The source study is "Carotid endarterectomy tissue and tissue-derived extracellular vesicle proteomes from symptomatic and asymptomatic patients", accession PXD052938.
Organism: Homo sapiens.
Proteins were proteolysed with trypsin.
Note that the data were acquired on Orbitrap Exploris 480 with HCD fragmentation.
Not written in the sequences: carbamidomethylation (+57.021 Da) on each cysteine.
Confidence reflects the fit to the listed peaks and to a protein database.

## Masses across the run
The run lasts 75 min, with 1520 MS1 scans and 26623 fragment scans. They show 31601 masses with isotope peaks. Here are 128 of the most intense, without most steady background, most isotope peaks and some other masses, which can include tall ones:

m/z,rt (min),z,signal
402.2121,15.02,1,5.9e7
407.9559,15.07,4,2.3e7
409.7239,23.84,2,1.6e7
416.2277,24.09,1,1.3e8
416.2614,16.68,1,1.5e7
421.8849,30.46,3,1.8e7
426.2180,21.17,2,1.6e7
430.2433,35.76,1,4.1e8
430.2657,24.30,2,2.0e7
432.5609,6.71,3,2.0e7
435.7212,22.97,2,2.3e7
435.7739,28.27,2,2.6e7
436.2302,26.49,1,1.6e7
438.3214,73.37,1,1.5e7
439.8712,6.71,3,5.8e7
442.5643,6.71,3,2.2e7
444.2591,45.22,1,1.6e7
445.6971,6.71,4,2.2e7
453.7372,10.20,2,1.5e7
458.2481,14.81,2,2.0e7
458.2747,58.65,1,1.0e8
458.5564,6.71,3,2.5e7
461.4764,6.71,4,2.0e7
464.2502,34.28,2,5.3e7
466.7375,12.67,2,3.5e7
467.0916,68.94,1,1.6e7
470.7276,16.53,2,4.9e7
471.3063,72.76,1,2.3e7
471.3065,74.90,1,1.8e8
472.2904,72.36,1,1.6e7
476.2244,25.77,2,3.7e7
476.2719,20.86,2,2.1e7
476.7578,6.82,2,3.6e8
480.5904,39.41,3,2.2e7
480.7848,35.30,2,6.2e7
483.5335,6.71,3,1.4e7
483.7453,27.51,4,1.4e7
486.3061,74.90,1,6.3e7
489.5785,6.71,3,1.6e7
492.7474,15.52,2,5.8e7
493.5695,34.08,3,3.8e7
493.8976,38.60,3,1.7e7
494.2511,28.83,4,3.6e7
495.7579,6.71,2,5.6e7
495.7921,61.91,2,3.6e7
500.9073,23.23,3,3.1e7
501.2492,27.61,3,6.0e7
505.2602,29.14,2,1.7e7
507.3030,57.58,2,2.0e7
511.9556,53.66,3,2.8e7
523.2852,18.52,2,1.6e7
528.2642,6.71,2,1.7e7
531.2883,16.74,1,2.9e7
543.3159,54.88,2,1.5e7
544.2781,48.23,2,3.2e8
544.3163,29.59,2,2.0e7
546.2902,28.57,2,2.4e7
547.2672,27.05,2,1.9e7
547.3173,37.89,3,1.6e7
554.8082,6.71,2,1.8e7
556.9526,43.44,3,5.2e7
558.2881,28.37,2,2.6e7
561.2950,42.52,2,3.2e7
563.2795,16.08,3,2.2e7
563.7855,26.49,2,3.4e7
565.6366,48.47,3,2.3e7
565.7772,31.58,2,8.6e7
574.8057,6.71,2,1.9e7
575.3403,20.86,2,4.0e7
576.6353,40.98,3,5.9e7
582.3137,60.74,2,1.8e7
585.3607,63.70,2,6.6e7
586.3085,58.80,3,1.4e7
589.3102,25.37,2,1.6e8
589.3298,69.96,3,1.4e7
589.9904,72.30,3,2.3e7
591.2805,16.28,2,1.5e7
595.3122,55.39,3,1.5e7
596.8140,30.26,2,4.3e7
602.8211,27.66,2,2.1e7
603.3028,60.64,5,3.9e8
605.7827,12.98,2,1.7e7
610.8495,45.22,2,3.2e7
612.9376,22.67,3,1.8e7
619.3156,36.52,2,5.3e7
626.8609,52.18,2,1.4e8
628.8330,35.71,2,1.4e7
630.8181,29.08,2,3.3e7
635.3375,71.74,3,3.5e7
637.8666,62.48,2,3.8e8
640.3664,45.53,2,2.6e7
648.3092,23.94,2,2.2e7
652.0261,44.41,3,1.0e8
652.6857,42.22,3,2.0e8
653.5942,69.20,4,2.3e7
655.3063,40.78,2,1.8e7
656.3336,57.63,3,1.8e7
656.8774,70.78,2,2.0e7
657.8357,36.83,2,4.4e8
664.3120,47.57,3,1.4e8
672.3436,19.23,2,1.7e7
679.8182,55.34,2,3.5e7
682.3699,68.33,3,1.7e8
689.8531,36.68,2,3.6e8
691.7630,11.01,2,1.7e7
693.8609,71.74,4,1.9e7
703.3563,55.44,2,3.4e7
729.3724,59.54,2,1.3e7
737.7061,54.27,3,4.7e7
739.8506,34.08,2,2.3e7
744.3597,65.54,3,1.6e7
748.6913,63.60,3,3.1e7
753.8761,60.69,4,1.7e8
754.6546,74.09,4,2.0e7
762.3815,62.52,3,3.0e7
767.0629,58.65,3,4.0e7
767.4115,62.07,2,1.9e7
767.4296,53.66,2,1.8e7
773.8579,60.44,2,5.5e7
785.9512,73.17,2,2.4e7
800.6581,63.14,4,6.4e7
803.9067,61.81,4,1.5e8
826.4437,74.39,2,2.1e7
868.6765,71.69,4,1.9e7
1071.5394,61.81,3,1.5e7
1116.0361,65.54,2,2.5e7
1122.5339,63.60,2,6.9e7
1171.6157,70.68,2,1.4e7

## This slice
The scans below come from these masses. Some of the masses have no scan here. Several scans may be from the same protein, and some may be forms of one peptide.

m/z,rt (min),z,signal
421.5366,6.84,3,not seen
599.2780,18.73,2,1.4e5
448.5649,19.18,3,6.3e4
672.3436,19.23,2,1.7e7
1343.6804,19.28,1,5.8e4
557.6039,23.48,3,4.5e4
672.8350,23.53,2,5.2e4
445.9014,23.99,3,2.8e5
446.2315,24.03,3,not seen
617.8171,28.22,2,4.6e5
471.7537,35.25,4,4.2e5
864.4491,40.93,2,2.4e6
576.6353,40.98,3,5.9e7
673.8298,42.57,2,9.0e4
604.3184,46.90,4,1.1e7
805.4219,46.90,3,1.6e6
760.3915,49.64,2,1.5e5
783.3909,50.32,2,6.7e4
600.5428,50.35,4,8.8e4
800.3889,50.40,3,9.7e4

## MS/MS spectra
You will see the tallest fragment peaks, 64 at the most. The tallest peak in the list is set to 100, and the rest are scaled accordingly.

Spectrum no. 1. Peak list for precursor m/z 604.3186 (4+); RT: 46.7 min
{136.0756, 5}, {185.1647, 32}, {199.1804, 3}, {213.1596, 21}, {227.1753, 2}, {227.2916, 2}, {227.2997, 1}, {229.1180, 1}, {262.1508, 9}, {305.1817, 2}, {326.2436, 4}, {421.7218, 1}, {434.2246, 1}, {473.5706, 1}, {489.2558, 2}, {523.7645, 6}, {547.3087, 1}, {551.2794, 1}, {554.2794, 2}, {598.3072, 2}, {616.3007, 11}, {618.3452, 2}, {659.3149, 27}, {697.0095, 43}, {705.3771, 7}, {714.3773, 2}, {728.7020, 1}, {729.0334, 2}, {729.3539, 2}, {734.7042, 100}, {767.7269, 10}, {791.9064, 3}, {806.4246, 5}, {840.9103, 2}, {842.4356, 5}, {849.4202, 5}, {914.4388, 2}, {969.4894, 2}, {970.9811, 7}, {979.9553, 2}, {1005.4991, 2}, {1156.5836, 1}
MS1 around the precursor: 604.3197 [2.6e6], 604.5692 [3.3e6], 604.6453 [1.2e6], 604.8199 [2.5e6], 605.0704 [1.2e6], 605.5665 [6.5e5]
Fragment annotation: 262.15 y2, 523.76 y9++, 473.57 y12+++, 554.28 y14+++, 616.30 y16+++, 659.31 y17+++, 697.01 y18+++, 734.70 y19+++, 551.28 y19++++, 767.73 y20+++, 213.16 b2, 326.24 b3, 979.96 y17-NH3++, 185.16 a2, 199.18 internal-IL-CO, 227.18 internal-IL, 229.12 internal-EV
Plausible peptides:
1. LVILEGELERSEERAEVAESR | highly likely

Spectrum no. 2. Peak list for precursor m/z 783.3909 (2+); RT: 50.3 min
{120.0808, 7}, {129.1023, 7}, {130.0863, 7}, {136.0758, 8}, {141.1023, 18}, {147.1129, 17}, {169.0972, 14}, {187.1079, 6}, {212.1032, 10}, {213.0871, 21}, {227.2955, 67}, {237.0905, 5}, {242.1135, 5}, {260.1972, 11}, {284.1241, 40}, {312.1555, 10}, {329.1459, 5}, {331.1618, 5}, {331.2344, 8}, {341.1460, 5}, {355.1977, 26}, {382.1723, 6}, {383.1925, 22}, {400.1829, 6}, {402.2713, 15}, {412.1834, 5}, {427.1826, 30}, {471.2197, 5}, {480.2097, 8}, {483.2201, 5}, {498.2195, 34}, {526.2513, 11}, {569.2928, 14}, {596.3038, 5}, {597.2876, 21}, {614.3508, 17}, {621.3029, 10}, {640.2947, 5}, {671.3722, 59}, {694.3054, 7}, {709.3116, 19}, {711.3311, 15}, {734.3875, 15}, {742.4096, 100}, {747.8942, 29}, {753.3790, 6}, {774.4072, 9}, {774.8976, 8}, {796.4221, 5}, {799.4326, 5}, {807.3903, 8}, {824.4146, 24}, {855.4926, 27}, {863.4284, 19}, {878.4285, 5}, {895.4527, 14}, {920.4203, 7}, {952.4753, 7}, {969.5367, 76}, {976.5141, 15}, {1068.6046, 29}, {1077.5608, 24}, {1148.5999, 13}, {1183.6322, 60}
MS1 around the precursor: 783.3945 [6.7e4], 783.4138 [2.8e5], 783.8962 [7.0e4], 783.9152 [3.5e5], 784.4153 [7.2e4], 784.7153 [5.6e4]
Fragment annotation: 237.09 y2, 621.30 y5, 734.39 y6, 863.43 y7, 976.51 y8, 1077.56 y9, 1148.60 y10, 331.16 b4, 799.43 y7-CH4SO, 212.10 b3-H2O, 400.18 b5-H2O, 471.22 b6-H2O
Plausible peptides:
1. ASATSATLELDRLM[Oxidation]A | highly likely

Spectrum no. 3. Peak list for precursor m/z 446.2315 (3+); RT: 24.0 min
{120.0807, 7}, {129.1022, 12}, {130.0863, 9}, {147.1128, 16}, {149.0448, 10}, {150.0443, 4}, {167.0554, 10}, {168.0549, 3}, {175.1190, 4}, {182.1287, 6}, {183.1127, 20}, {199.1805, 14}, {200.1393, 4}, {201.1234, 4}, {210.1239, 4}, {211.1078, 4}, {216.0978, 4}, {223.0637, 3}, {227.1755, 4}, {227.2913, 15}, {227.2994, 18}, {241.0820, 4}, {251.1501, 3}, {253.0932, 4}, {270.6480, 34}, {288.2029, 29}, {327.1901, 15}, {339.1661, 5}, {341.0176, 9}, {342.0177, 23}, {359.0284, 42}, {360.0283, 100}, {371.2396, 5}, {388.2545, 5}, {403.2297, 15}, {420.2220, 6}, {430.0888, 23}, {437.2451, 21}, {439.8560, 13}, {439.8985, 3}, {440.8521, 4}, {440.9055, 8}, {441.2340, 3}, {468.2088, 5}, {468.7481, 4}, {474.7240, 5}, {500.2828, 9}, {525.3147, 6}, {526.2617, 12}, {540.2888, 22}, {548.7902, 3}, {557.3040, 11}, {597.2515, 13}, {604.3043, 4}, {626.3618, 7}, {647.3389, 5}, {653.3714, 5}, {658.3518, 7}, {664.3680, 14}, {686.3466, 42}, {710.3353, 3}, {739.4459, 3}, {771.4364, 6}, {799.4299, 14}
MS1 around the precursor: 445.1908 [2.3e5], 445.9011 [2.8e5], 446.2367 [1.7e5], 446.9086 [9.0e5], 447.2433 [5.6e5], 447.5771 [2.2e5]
Fragment annotation: 147.11 y1, 388.25 y3, 525.31 y4, 626.36 y5, 739.45 y6, 211.11 b2, 129.10 y1-H2O, 130.09 y1-NH3, 183.11 a2
Plausible peptides:
1. [Gln->pyro-Glu]-QVEEELTHLQK | highly likely
Further peaks fit a co-eluting peptide: RTLEGELHDLR/3 at m/z 446.91, with 175.12 y1, 288.20 y2, 371.24 b3, 403.23 y3, 500.28 b4, 540.29 y4, 557.30 b5, 653.37 y5, 686.35 b6, 799.43 b7

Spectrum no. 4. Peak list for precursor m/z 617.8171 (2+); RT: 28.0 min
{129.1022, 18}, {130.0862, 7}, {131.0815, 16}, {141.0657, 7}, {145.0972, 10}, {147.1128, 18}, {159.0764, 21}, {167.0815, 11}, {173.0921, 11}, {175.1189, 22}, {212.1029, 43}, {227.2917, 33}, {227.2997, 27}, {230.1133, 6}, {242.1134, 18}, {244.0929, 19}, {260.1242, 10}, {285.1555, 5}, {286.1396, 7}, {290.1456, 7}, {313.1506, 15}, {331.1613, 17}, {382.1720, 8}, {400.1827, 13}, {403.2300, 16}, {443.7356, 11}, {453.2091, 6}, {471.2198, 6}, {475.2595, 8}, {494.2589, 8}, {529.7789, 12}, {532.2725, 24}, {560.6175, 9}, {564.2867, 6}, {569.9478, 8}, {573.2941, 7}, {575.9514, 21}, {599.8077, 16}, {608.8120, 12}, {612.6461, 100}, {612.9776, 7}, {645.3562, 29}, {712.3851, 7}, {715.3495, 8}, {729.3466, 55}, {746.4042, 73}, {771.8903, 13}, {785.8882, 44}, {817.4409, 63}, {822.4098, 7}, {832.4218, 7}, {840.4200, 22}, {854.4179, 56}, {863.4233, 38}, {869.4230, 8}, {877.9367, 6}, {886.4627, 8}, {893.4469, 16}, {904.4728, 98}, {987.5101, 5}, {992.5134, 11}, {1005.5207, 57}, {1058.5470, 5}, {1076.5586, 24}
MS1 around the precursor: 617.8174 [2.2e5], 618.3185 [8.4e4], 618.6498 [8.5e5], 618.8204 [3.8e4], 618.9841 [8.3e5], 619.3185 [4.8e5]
Relative to scan 2, the neutral mass is about 331.15 Da lighter. The peaks in common include scan 2's b4. Moved by the same mass: that scan's y6 to 403.23 (y3 here), y7 to 532.27 (y4 here), y8 to 645.36 (y5 here), y9 to 746.40 (y6 here), y10 to 817.44 (y7 here).
Fragment annotation: 175.12 y1, 290.15 y2, 403.23 y3, 532.27 y4, 645.36 y5, 746.40 y6, 817.44 y7, 904.47 y8, 1005.52 y9, 1076.56 y10, 159.08 b2, 230.11 b3, 331.16 b4, 886.46 y8-H2O, 443.74 y8-H2O++, 987.51 y9-H2O, 494.26 y9-H2O++, 1058.55 y10-H2O, 529.78 y10-H2O++, 573.29 y11-H2O++, 141.07 b2-H2O, 212.10 b3-H2O, 313.15 b4-H2O, 400.18 b5-H2O, 471.22 b6-H2O, 131.08 a2, 608.81 precursor-H2O++, 145.10 internal-AT-CO, 173.09 internal-AT, 242.11 internal-SAT-H2O, 260.12 internal-SAT
Plausible peptides:
1. ASATSATLELDR | almost certain

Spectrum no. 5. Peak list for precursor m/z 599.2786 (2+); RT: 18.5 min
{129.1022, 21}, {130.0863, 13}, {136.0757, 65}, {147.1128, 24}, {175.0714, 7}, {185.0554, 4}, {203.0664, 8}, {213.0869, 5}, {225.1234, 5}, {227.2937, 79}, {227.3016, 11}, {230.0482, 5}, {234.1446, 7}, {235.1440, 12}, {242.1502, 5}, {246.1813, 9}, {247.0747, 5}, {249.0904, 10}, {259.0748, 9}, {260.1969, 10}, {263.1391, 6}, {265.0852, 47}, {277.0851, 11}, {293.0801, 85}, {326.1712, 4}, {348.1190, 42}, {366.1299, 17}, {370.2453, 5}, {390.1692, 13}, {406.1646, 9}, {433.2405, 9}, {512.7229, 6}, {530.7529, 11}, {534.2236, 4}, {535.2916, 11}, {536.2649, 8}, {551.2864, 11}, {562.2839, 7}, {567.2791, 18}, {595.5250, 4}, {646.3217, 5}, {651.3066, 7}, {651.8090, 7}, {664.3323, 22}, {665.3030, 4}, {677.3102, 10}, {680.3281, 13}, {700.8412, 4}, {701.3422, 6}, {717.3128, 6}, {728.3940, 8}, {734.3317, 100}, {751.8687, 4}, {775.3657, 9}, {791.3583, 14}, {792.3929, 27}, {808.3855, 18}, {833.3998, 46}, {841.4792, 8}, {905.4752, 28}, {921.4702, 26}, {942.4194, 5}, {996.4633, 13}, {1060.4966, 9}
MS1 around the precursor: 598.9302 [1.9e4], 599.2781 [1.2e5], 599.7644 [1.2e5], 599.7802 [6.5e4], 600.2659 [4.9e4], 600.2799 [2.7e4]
Fragment annotation: 147.11 y1, 260.20 y2, 535.29 y4, 664.33 y5, 792.39 y6, 905.48 y7, 293.08 b2, 406.16 b3, 534.22 b4, 129.10 y1-H2O, 130.09 y1-NH3, 370.25 y3-H2O, 646.32 y5-H2O, 728.39 y6-CH4SO, 775.37 y6-NH3, 841.48 y7-CH4SO, 265.09 a2, 567.28 precursor-CH4SO++
Plausible peptides:
1. M[Dioxidation]ELQEM[Oxidation]QLK | about even
2. M[Dioxidation]EIQEM[Oxidation]QLK | about even
The I/L forms fit the peaks equally well.

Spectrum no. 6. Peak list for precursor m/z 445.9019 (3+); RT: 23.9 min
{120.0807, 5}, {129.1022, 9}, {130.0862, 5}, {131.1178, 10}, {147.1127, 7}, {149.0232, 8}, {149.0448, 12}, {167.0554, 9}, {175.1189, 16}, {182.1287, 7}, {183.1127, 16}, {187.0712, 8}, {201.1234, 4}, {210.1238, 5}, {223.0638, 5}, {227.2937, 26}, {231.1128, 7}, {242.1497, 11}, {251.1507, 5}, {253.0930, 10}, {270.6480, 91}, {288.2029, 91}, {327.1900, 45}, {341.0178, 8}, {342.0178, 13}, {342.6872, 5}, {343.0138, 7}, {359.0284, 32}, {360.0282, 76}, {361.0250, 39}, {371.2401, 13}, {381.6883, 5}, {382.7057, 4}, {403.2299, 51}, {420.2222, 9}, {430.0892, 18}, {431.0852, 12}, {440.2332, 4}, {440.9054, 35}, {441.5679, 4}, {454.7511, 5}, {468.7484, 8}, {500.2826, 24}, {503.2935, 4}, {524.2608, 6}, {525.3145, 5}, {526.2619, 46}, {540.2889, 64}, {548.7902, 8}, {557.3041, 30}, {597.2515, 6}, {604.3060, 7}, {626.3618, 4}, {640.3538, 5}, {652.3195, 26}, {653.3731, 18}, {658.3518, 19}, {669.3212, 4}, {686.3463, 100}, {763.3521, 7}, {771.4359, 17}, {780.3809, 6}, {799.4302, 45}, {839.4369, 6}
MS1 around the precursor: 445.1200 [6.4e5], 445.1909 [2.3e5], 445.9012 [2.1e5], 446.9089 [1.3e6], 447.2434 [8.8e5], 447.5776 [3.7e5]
Fragment annotation: 147.11 y1, 525.31 y4, 626.36 y5, 597.25 b5, 129.10 y1-H2O, 130.09 y1-NH3, 210.12 b2-H2O, 440.23 precursor-NH3+++
Plausible peptides:
1. QVEEE[Dehydrated]LTHLQK | less likely
2. QVE[Dehydrated]EELTHLQK | less likely
3. QVEE[Dehydrated]ELTHLQK | less likely
The site of the modification is ambiguous.

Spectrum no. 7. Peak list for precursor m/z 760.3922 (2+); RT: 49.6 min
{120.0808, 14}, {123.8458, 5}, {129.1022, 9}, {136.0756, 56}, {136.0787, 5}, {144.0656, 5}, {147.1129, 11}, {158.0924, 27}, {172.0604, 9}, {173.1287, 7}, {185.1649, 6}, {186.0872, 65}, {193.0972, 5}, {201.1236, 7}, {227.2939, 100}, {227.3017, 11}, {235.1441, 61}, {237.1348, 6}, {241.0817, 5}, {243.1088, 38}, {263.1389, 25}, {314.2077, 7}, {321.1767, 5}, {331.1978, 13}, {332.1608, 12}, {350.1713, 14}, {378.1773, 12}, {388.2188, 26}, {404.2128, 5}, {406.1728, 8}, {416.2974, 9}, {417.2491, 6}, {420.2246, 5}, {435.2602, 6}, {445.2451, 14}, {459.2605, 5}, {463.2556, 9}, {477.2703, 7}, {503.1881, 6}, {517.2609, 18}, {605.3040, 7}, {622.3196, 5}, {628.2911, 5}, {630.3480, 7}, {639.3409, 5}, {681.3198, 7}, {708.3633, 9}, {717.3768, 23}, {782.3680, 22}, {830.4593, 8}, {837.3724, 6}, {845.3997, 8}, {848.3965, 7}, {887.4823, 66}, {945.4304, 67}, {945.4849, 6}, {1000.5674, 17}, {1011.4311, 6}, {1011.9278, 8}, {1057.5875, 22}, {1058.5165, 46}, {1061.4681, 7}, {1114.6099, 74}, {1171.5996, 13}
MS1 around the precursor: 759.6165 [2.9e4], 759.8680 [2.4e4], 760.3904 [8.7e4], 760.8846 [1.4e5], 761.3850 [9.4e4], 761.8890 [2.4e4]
Fragment annotation: 147.11 y1, 331.20 y3, 388.22 y4, 517.26 y5, 630.35 y6, 717.38 y7, 830.46 y8, 887.48 y9, 1000.57 y10, 1057.59 y11, 1114.61 y12, 639.34 y13++, 186.09 b2, 243.11 b3, 406.17 b4, 129.10 y1-H2O, 503.19 b6-NH3, 158.09 a2, 378.18 a4, 173.13 internal-LS-CO, 201.12 internal-LS, 314.21 internal-LSI, 136.08 imm. Y
Plausible peptides:
1. NAGYGGLGLSIEGPSK | almost certain

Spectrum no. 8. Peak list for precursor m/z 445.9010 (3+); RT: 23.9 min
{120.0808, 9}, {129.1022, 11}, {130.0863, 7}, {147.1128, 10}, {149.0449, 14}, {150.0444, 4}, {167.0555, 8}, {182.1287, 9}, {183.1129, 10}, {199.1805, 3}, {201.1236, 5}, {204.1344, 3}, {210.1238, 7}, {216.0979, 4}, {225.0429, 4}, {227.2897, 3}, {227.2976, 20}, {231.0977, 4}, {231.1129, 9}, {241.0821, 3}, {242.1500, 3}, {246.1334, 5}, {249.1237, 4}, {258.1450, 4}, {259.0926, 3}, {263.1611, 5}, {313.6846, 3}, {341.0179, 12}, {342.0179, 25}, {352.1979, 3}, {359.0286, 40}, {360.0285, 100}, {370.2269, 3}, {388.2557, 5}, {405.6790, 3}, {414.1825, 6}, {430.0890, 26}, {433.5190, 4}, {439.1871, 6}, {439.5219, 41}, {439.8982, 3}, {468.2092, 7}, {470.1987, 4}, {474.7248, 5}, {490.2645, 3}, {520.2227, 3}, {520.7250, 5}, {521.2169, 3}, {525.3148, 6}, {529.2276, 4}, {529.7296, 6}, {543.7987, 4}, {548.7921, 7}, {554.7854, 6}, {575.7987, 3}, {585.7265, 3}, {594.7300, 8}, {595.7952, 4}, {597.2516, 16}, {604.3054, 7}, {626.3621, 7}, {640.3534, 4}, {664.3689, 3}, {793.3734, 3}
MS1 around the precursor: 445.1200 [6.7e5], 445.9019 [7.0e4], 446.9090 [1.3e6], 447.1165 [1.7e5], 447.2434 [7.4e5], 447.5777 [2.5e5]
Relative to scan 3, the neutral mass is about 0.99 Da lighter. Recurring here: that scan's y1, y3, y4 and y5.
Fragment annotation: 147.11 y1, 388.26 y3, 525.31 y4, 263.16 y4++, 626.36 y5, 313.68 y5++, 370.23 y6++, 490.26 y8++, 554.79 y9++, 597.25 b5, 474.72 b8++, 129.10 y1-H2O, 130.09 y1-NH3, 258.15 y2-NH3, 210.12 b2-H2O, 468.21 b4-H2O, 793.37 b7-H2O, 439.90 precursor-H2O+++
Plausible peptides:
1. QVEEE[Dehydrated]LTHLQK | about even
2. QVEE[Dehydrated]ELTHLQK | less likely
The site of the modification is ambiguous.

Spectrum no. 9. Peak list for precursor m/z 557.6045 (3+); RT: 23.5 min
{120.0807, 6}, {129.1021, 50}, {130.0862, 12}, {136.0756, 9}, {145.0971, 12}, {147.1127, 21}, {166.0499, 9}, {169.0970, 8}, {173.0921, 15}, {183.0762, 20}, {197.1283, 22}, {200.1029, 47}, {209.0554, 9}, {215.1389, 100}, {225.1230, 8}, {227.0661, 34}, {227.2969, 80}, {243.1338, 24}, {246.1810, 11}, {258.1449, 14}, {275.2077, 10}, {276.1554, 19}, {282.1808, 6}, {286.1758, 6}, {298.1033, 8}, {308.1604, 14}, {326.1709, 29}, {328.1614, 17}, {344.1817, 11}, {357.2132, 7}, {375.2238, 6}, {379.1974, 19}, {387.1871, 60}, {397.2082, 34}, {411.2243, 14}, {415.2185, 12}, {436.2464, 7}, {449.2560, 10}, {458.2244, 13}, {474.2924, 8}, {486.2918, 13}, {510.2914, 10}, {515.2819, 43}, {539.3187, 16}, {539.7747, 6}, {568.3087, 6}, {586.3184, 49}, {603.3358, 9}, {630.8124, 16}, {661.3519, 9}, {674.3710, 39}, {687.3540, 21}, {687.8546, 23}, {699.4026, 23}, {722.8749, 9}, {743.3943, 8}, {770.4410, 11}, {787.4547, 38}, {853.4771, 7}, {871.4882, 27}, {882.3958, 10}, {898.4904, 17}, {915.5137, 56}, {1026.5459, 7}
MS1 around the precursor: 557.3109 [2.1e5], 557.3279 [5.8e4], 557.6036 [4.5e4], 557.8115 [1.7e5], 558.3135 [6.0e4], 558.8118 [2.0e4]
Fragment annotation: 147.11 y1, 275.21 y2, 661.35 y6, 630.81 y11++, 687.35 y12++, 722.87 y13++, 227.07 b2, 298.10 b3, 882.40 b8, 129.10 y1-H2O, 130.09 y1-NH3, 209.06 b2-H2O, 687.85 y12++ M+1
Plausible peptides:
1. EN[Ammonia-loss]AIDRAEQAEADKK | less likely
2. EN[Ammonia-loss]ALDRAEQAEADKK | less likely
The I/L forms fit the peaks equally well.

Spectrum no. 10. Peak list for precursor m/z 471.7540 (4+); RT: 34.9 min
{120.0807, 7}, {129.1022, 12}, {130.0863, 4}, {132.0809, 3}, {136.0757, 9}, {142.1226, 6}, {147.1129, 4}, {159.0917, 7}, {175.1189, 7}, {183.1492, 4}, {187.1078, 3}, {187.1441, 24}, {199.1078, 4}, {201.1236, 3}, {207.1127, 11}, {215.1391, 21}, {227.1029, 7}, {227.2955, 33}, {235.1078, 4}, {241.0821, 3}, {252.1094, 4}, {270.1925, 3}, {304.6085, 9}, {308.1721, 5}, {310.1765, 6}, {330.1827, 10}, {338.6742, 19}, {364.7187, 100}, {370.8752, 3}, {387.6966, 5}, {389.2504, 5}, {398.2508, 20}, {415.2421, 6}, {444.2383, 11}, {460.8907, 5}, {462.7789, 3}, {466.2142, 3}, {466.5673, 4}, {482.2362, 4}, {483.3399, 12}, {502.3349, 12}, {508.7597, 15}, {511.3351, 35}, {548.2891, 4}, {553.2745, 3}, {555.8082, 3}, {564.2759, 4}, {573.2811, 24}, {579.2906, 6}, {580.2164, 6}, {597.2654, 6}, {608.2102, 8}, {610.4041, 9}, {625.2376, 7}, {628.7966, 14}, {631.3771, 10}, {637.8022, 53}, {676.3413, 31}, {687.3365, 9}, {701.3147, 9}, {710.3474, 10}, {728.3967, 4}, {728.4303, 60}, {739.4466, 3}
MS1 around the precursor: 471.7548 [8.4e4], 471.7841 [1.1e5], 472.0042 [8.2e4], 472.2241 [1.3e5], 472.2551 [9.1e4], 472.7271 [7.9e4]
Fragment annotation: 175.12 y1, 330.18 y5++, 387.70 y6++, 444.24 y7++, 508.76 y8++, 573.28 y9++, 637.80 y10++, 687.34 y11++, 270.19 b2, 398.25 b3, 511.34 b4, 610.40 b5, 739.45 b6, 555.81 b9++, 564.28 y9-H2O++, 628.80 y10-H2O++, 483.34 a4
Plausible peptides:
1. RIQLVEEELDRAQER | almost certain
Further peaks fit a co-eluting peptide: ITPELLTR/2 at m/z 471.78, with 215.14 b2, 389.25 y3, 502.33 y4, 631.38 y5, 728.43 y6

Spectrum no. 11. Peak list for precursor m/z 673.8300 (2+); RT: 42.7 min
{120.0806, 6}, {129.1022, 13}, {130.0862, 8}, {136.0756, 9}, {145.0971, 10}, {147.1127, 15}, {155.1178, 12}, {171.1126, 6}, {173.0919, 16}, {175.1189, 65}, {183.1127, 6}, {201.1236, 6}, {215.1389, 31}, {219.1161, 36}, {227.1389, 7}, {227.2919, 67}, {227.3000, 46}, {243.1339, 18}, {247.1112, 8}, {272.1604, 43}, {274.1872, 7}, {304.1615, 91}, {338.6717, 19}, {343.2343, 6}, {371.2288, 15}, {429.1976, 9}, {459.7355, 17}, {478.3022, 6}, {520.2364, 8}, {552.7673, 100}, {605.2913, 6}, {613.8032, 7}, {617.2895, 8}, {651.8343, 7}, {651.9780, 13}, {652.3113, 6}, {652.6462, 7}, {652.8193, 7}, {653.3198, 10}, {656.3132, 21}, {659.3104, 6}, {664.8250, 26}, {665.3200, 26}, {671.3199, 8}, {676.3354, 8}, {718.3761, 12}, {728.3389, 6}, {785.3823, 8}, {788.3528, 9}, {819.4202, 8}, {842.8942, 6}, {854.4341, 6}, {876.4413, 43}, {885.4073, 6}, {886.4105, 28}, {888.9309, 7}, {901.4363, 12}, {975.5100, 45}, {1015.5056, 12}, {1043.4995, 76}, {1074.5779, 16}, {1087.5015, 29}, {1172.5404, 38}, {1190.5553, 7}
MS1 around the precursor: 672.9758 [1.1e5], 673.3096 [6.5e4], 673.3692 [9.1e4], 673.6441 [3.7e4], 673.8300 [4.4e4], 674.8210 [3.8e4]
Fragment annotation: 175.12 y1, 304.16 y2, 520.24 y4, 676.34 y5, 338.67 y5++, 459.74 y7++, 552.77 y9++, 617.29 y10++, 243.13 b2, 429.20 b4, 671.32 b6, 1043.50 b9, 1172.54 b10, 659.31 y5-NH3, 788.35 y6-NH3, 901.44 y7-NH3, 1087.50 y9-NH3, 653.32 b6-H2O, 215.14 a2, 272.16 a3, 1015.51 a9, 664.83 precursor-H2O++, 665.32 precursor-NH3++
Plausible peptides:
1. LEGELERSEER | almost certain

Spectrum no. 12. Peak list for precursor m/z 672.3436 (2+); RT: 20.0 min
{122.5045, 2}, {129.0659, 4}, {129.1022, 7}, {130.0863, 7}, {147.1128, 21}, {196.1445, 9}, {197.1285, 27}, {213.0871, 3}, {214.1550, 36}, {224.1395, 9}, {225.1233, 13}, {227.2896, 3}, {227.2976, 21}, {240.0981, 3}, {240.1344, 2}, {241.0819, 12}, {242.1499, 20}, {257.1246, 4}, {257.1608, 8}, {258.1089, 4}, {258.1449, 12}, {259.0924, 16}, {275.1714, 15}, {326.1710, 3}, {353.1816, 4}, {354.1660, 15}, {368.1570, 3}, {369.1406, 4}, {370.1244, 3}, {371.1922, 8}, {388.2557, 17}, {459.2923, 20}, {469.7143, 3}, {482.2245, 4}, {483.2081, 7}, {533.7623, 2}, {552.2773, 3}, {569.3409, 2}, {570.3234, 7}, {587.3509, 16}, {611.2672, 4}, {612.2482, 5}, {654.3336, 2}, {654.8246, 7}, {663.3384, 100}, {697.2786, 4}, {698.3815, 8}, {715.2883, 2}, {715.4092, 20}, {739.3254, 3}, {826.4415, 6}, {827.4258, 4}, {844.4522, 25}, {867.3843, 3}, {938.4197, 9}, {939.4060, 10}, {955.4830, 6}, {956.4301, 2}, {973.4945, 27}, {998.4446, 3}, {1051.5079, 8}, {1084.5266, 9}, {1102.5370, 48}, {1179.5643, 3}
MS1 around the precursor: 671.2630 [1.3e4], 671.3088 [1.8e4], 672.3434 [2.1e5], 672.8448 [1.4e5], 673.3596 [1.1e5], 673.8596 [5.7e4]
Fragment annotation: 147.11 y1, 275.17 y2, 388.26 y3, 459.29 y4, 587.35 y5, 715.41 y6, 844.45 y7, 973.49 y8, 1102.54 y9, 242.15 b2, 371.19 b3, 956.43 b8, 129.10 y1-H2O, 130.09 y1-NH3, 257.16 y2-H2O, 258.14 y2-NH3, 570.32 y5-NH3, 698.38 y6-NH3, 826.44 y7-H2O, 827.43 y7-NH3, 955.48 y8-H2O, 1084.53 y9-H2O, 224.14 b2-H2O, 225.12 b2-NH3, 353.18 b3-H2O, 354.17 b3-NH3, 482.22 b4-H2O, 483.21 b4-NH3, 611.27 b5-H2O, 612.25 b5-NH3, 739.33 b6-H2O, 867.38 b7-H2O, 938.42 b8-H2O, 939.41 b8-NH3, 1051.51 b9-H2O, 1179.56 b10-H2O, 214.16 a2, 663.34 precursor-H2O++, 240.10 internal-EQ-H2O, 241.08 internal-EE-H2O, 257.12 internal-QQ, 258.11 internal-EQ, 259.09 internal-EE
Plausible peptides:
1. QLEEEQQALQK | almost certain

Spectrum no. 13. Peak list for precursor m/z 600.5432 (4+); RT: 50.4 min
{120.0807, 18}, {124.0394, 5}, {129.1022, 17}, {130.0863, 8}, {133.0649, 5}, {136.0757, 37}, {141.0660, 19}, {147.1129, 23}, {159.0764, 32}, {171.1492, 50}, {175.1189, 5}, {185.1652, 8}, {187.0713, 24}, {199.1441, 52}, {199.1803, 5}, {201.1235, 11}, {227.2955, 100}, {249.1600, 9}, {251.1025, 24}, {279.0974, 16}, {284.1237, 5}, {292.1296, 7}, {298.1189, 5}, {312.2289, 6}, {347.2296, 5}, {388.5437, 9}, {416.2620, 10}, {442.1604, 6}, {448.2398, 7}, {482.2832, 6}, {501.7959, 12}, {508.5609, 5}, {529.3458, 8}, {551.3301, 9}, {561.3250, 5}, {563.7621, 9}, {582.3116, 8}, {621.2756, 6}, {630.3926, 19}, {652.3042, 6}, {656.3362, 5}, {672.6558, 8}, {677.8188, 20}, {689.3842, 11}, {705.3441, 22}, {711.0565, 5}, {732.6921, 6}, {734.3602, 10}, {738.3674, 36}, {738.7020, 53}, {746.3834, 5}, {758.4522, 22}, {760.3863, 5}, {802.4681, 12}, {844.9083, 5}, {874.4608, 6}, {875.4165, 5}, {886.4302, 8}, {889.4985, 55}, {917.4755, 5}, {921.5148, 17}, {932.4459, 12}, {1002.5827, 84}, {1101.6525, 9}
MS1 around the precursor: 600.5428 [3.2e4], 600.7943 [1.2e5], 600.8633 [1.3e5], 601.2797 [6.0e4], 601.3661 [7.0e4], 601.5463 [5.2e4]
Fragment annotation: 147.11 y1, 347.23 y3, 760.39 y6, 875.42 y7, 563.76 y9++, 621.28 y10++, 677.82 y11++, 734.36 y12++, 705.34 y17+++, 738.37 y18+++, 187.07 b2, 656.34 b6, 932.45 b8, 129.10 y1-H2O, 130.09 y1-NH3, 159.08 a2, 120.08 imm. F, 136.08 imm. Y, 738.70 y18+++ M+1
Plausible peptides:
1. GEVVRDFEIIDNHDYSYTVK | almost certain
Further peaks fit a co-eluting peptide: VVISLQLTAEK/2 at m/z 600.86, with 199.14 b2, 312.23 b3, 448.24 y4, 561.33 y5, 689.38 y6, 802.47 y7, 889.50 y8, 1002.58 y9, 1101.65 y10

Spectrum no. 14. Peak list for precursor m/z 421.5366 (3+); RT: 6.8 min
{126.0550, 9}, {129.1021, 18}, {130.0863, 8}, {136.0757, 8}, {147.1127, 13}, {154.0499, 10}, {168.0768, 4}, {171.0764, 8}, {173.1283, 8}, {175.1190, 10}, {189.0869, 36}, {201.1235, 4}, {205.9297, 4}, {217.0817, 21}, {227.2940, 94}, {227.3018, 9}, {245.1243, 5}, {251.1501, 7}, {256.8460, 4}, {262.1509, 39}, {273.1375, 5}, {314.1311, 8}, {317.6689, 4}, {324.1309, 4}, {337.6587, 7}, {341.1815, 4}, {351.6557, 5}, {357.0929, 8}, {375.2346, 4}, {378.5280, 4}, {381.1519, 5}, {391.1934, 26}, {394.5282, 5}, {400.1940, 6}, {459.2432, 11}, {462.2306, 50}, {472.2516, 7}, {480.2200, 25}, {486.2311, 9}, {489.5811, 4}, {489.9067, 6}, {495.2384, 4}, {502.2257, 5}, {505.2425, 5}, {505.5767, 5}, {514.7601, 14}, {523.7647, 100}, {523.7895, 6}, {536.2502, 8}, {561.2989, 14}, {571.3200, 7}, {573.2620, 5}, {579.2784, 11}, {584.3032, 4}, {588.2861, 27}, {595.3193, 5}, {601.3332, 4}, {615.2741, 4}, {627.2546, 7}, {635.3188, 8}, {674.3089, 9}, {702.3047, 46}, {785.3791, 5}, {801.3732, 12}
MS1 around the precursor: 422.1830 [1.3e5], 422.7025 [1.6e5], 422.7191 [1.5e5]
Fragment annotation: 175.12 y1, 262.15 y2, 391.19 y3, 462.23 y4, 561.30 y5, 459.24 y8++, 523.76 y9++, 588.29 y10++, 217.08 b2, 502.23 b4, 573.26 b5, 702.30 b6, 351.66 b6++, 801.37 b7, 245.12 y2-NH3, 514.76 y9-H2O++, 579.28 y10-H2O++, 189.09 a2, 674.31 a6, 486.23 internal-EERA
Plausible peptides:
1. SEERAEVAESR | almost certain

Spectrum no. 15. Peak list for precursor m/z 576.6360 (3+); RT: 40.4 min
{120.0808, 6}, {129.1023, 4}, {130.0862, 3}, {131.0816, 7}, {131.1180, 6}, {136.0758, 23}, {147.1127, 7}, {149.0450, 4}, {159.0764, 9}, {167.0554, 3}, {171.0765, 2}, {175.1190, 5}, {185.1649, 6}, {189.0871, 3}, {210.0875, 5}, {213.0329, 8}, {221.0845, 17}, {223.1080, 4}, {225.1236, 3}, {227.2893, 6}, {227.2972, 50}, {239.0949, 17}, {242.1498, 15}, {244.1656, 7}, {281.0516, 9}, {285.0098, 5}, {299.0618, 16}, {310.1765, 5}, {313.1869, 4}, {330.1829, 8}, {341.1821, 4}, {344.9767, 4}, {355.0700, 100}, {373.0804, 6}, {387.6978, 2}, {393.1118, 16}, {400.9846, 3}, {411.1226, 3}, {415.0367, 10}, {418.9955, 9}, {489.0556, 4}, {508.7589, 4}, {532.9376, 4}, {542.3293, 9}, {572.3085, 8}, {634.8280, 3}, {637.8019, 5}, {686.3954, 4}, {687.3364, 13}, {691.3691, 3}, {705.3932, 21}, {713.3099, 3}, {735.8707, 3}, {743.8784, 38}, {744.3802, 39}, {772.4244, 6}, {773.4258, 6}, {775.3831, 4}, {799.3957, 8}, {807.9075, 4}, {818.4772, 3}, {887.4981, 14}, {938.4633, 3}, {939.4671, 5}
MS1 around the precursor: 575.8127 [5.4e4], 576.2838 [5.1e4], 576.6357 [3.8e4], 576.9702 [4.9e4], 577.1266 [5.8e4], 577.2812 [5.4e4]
Compared with scan 10, the neutral mass is about 156.10 Da lighter. The peaks in common include that scan's y1, y5++, y6++, y8++, y10++ and y11++. Moved by the same mass: scan 10's b3 to 242.15 (b2 here).
Fragment annotation: 175.12 y1, 330.18 y5++, 387.70 y6++, 508.76 y8++, 637.80 y10++, 687.34 y11++, 743.88 y12++, 807.91 y13++, 242.15 b2, 799.40 y13-NH3++, 225.12 b2-NH3, 744.38 y12++ M+1
Plausible peptides:
1. IQLVEEELDRAQER | almost certain

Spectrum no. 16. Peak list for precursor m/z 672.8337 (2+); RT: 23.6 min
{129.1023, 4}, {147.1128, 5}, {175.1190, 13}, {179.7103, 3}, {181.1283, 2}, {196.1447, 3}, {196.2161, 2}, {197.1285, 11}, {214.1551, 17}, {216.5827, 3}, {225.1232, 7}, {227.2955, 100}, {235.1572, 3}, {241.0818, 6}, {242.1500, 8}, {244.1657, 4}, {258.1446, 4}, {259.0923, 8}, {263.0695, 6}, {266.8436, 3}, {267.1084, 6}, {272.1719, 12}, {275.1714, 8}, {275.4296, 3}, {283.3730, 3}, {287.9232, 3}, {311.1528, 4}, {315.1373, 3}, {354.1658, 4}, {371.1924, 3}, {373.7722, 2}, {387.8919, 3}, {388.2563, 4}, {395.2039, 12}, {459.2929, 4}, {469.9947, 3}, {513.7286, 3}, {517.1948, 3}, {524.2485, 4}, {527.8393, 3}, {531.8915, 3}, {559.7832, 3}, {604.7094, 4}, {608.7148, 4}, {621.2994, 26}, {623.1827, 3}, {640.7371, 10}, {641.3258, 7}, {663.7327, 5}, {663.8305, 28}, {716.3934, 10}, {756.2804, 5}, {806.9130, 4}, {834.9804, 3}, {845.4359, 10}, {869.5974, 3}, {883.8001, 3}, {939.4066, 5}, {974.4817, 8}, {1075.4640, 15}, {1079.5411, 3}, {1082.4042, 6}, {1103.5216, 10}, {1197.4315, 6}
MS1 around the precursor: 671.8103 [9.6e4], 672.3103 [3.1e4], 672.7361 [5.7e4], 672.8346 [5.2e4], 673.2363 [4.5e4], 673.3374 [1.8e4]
Fragment annotation: 147.11 y1, 275.17 y2, 388.26 y3, 459.29 y4, 716.39 y6, 845.44 y7, 974.48 y8, 1103.52 y9, 242.15 b2, 371.19 b3, 129.10 y1-H2O, 258.14 y2-NH3, 225.12 b2-NH3, 354.17 b3-NH3, 939.41 b8-H2O, 214.16 a2, 663.83 precursor-H2O++
Plausible peptides:
1. QLEEEQQ[Deamidated]ALQK | about even
2. QLEEEQ[Deamidated]QALQK | about even
The site of the modification is ambiguous.

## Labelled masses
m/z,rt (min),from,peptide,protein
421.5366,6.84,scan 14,SEERAEVAESR,a variant or close relative of TPM2
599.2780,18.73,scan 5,M[Dioxidation]ELQEM[Oxidation]QLK (I or L uncertain),TPM2 (or a close relative)
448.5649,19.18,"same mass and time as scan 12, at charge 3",QLEEEQQALQK,TPM2
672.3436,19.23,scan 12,QLEEEQQALQK,TPM2
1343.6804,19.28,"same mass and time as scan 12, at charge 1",QLEEEQQALQK,TPM2
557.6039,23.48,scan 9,EN[Ammonia-loss]AIDRAEQAEADKK (only a guess),"TPM2 (or a close relative), if the peptide is right"
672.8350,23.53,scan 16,QLEEEQQ[Deamidated]ALQK (site uncertain),TPM2
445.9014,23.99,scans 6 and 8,QVEEE[Dehydrated]LTHLQK (site uncertain),a variant or close relative of TPM2
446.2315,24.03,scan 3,[Gln->pyro-Glu]-QVEEELTHLQK,a variant or close relative of TPM2
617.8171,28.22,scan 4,ASATSATLELDR,TGFB1I1
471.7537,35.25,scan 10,RIQLVEEELDRAQER,TPM2 (or a close relative)
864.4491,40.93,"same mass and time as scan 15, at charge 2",IQLVEEELDRAQER,TPM2 (or a close relative)
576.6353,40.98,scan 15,IQLVEEELDRAQER,TPM2 (or a close relative)
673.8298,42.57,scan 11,LEGELERSEER,TPM2
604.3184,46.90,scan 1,LVILEGELERSEERAEVAESR,a variant or close relative of TPM2
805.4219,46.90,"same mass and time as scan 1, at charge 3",LVILEGELERSEERAEVAESR,a variant or close relative of TPM2
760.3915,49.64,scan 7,NAGYGGLGLSIEGPSK,FLNC
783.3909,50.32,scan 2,ASATSATLELDRLM[Oxidation]A,TGFB1I1
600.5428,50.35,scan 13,GEVVRDFEIIDNHDYSYTVK,FLNC
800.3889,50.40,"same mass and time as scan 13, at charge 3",GEVVRDFEIIDNHDYSYTVK,FLNC

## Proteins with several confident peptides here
- Scans 1, 3, 5, 8, 10, 11, 12, 14, 15 and 16: 8 peptides of Tropomyosin beta chain (TPM2, P07951) or of its close relatives. Scans 6 and 9 may belong here too.
- Scans 2 and 4: 2 peptides of Transforming growth factor beta-1-induced transcript 1 protein (TGFB1I1, O43294). These scans cover residues 149-163 of its 461 residues.
- Scans 7 and 13: 2 peptides of Filamin-C (FLNC, Q14315). These scans cover residues 912-931 and 2068-2083 of its 2725 residues.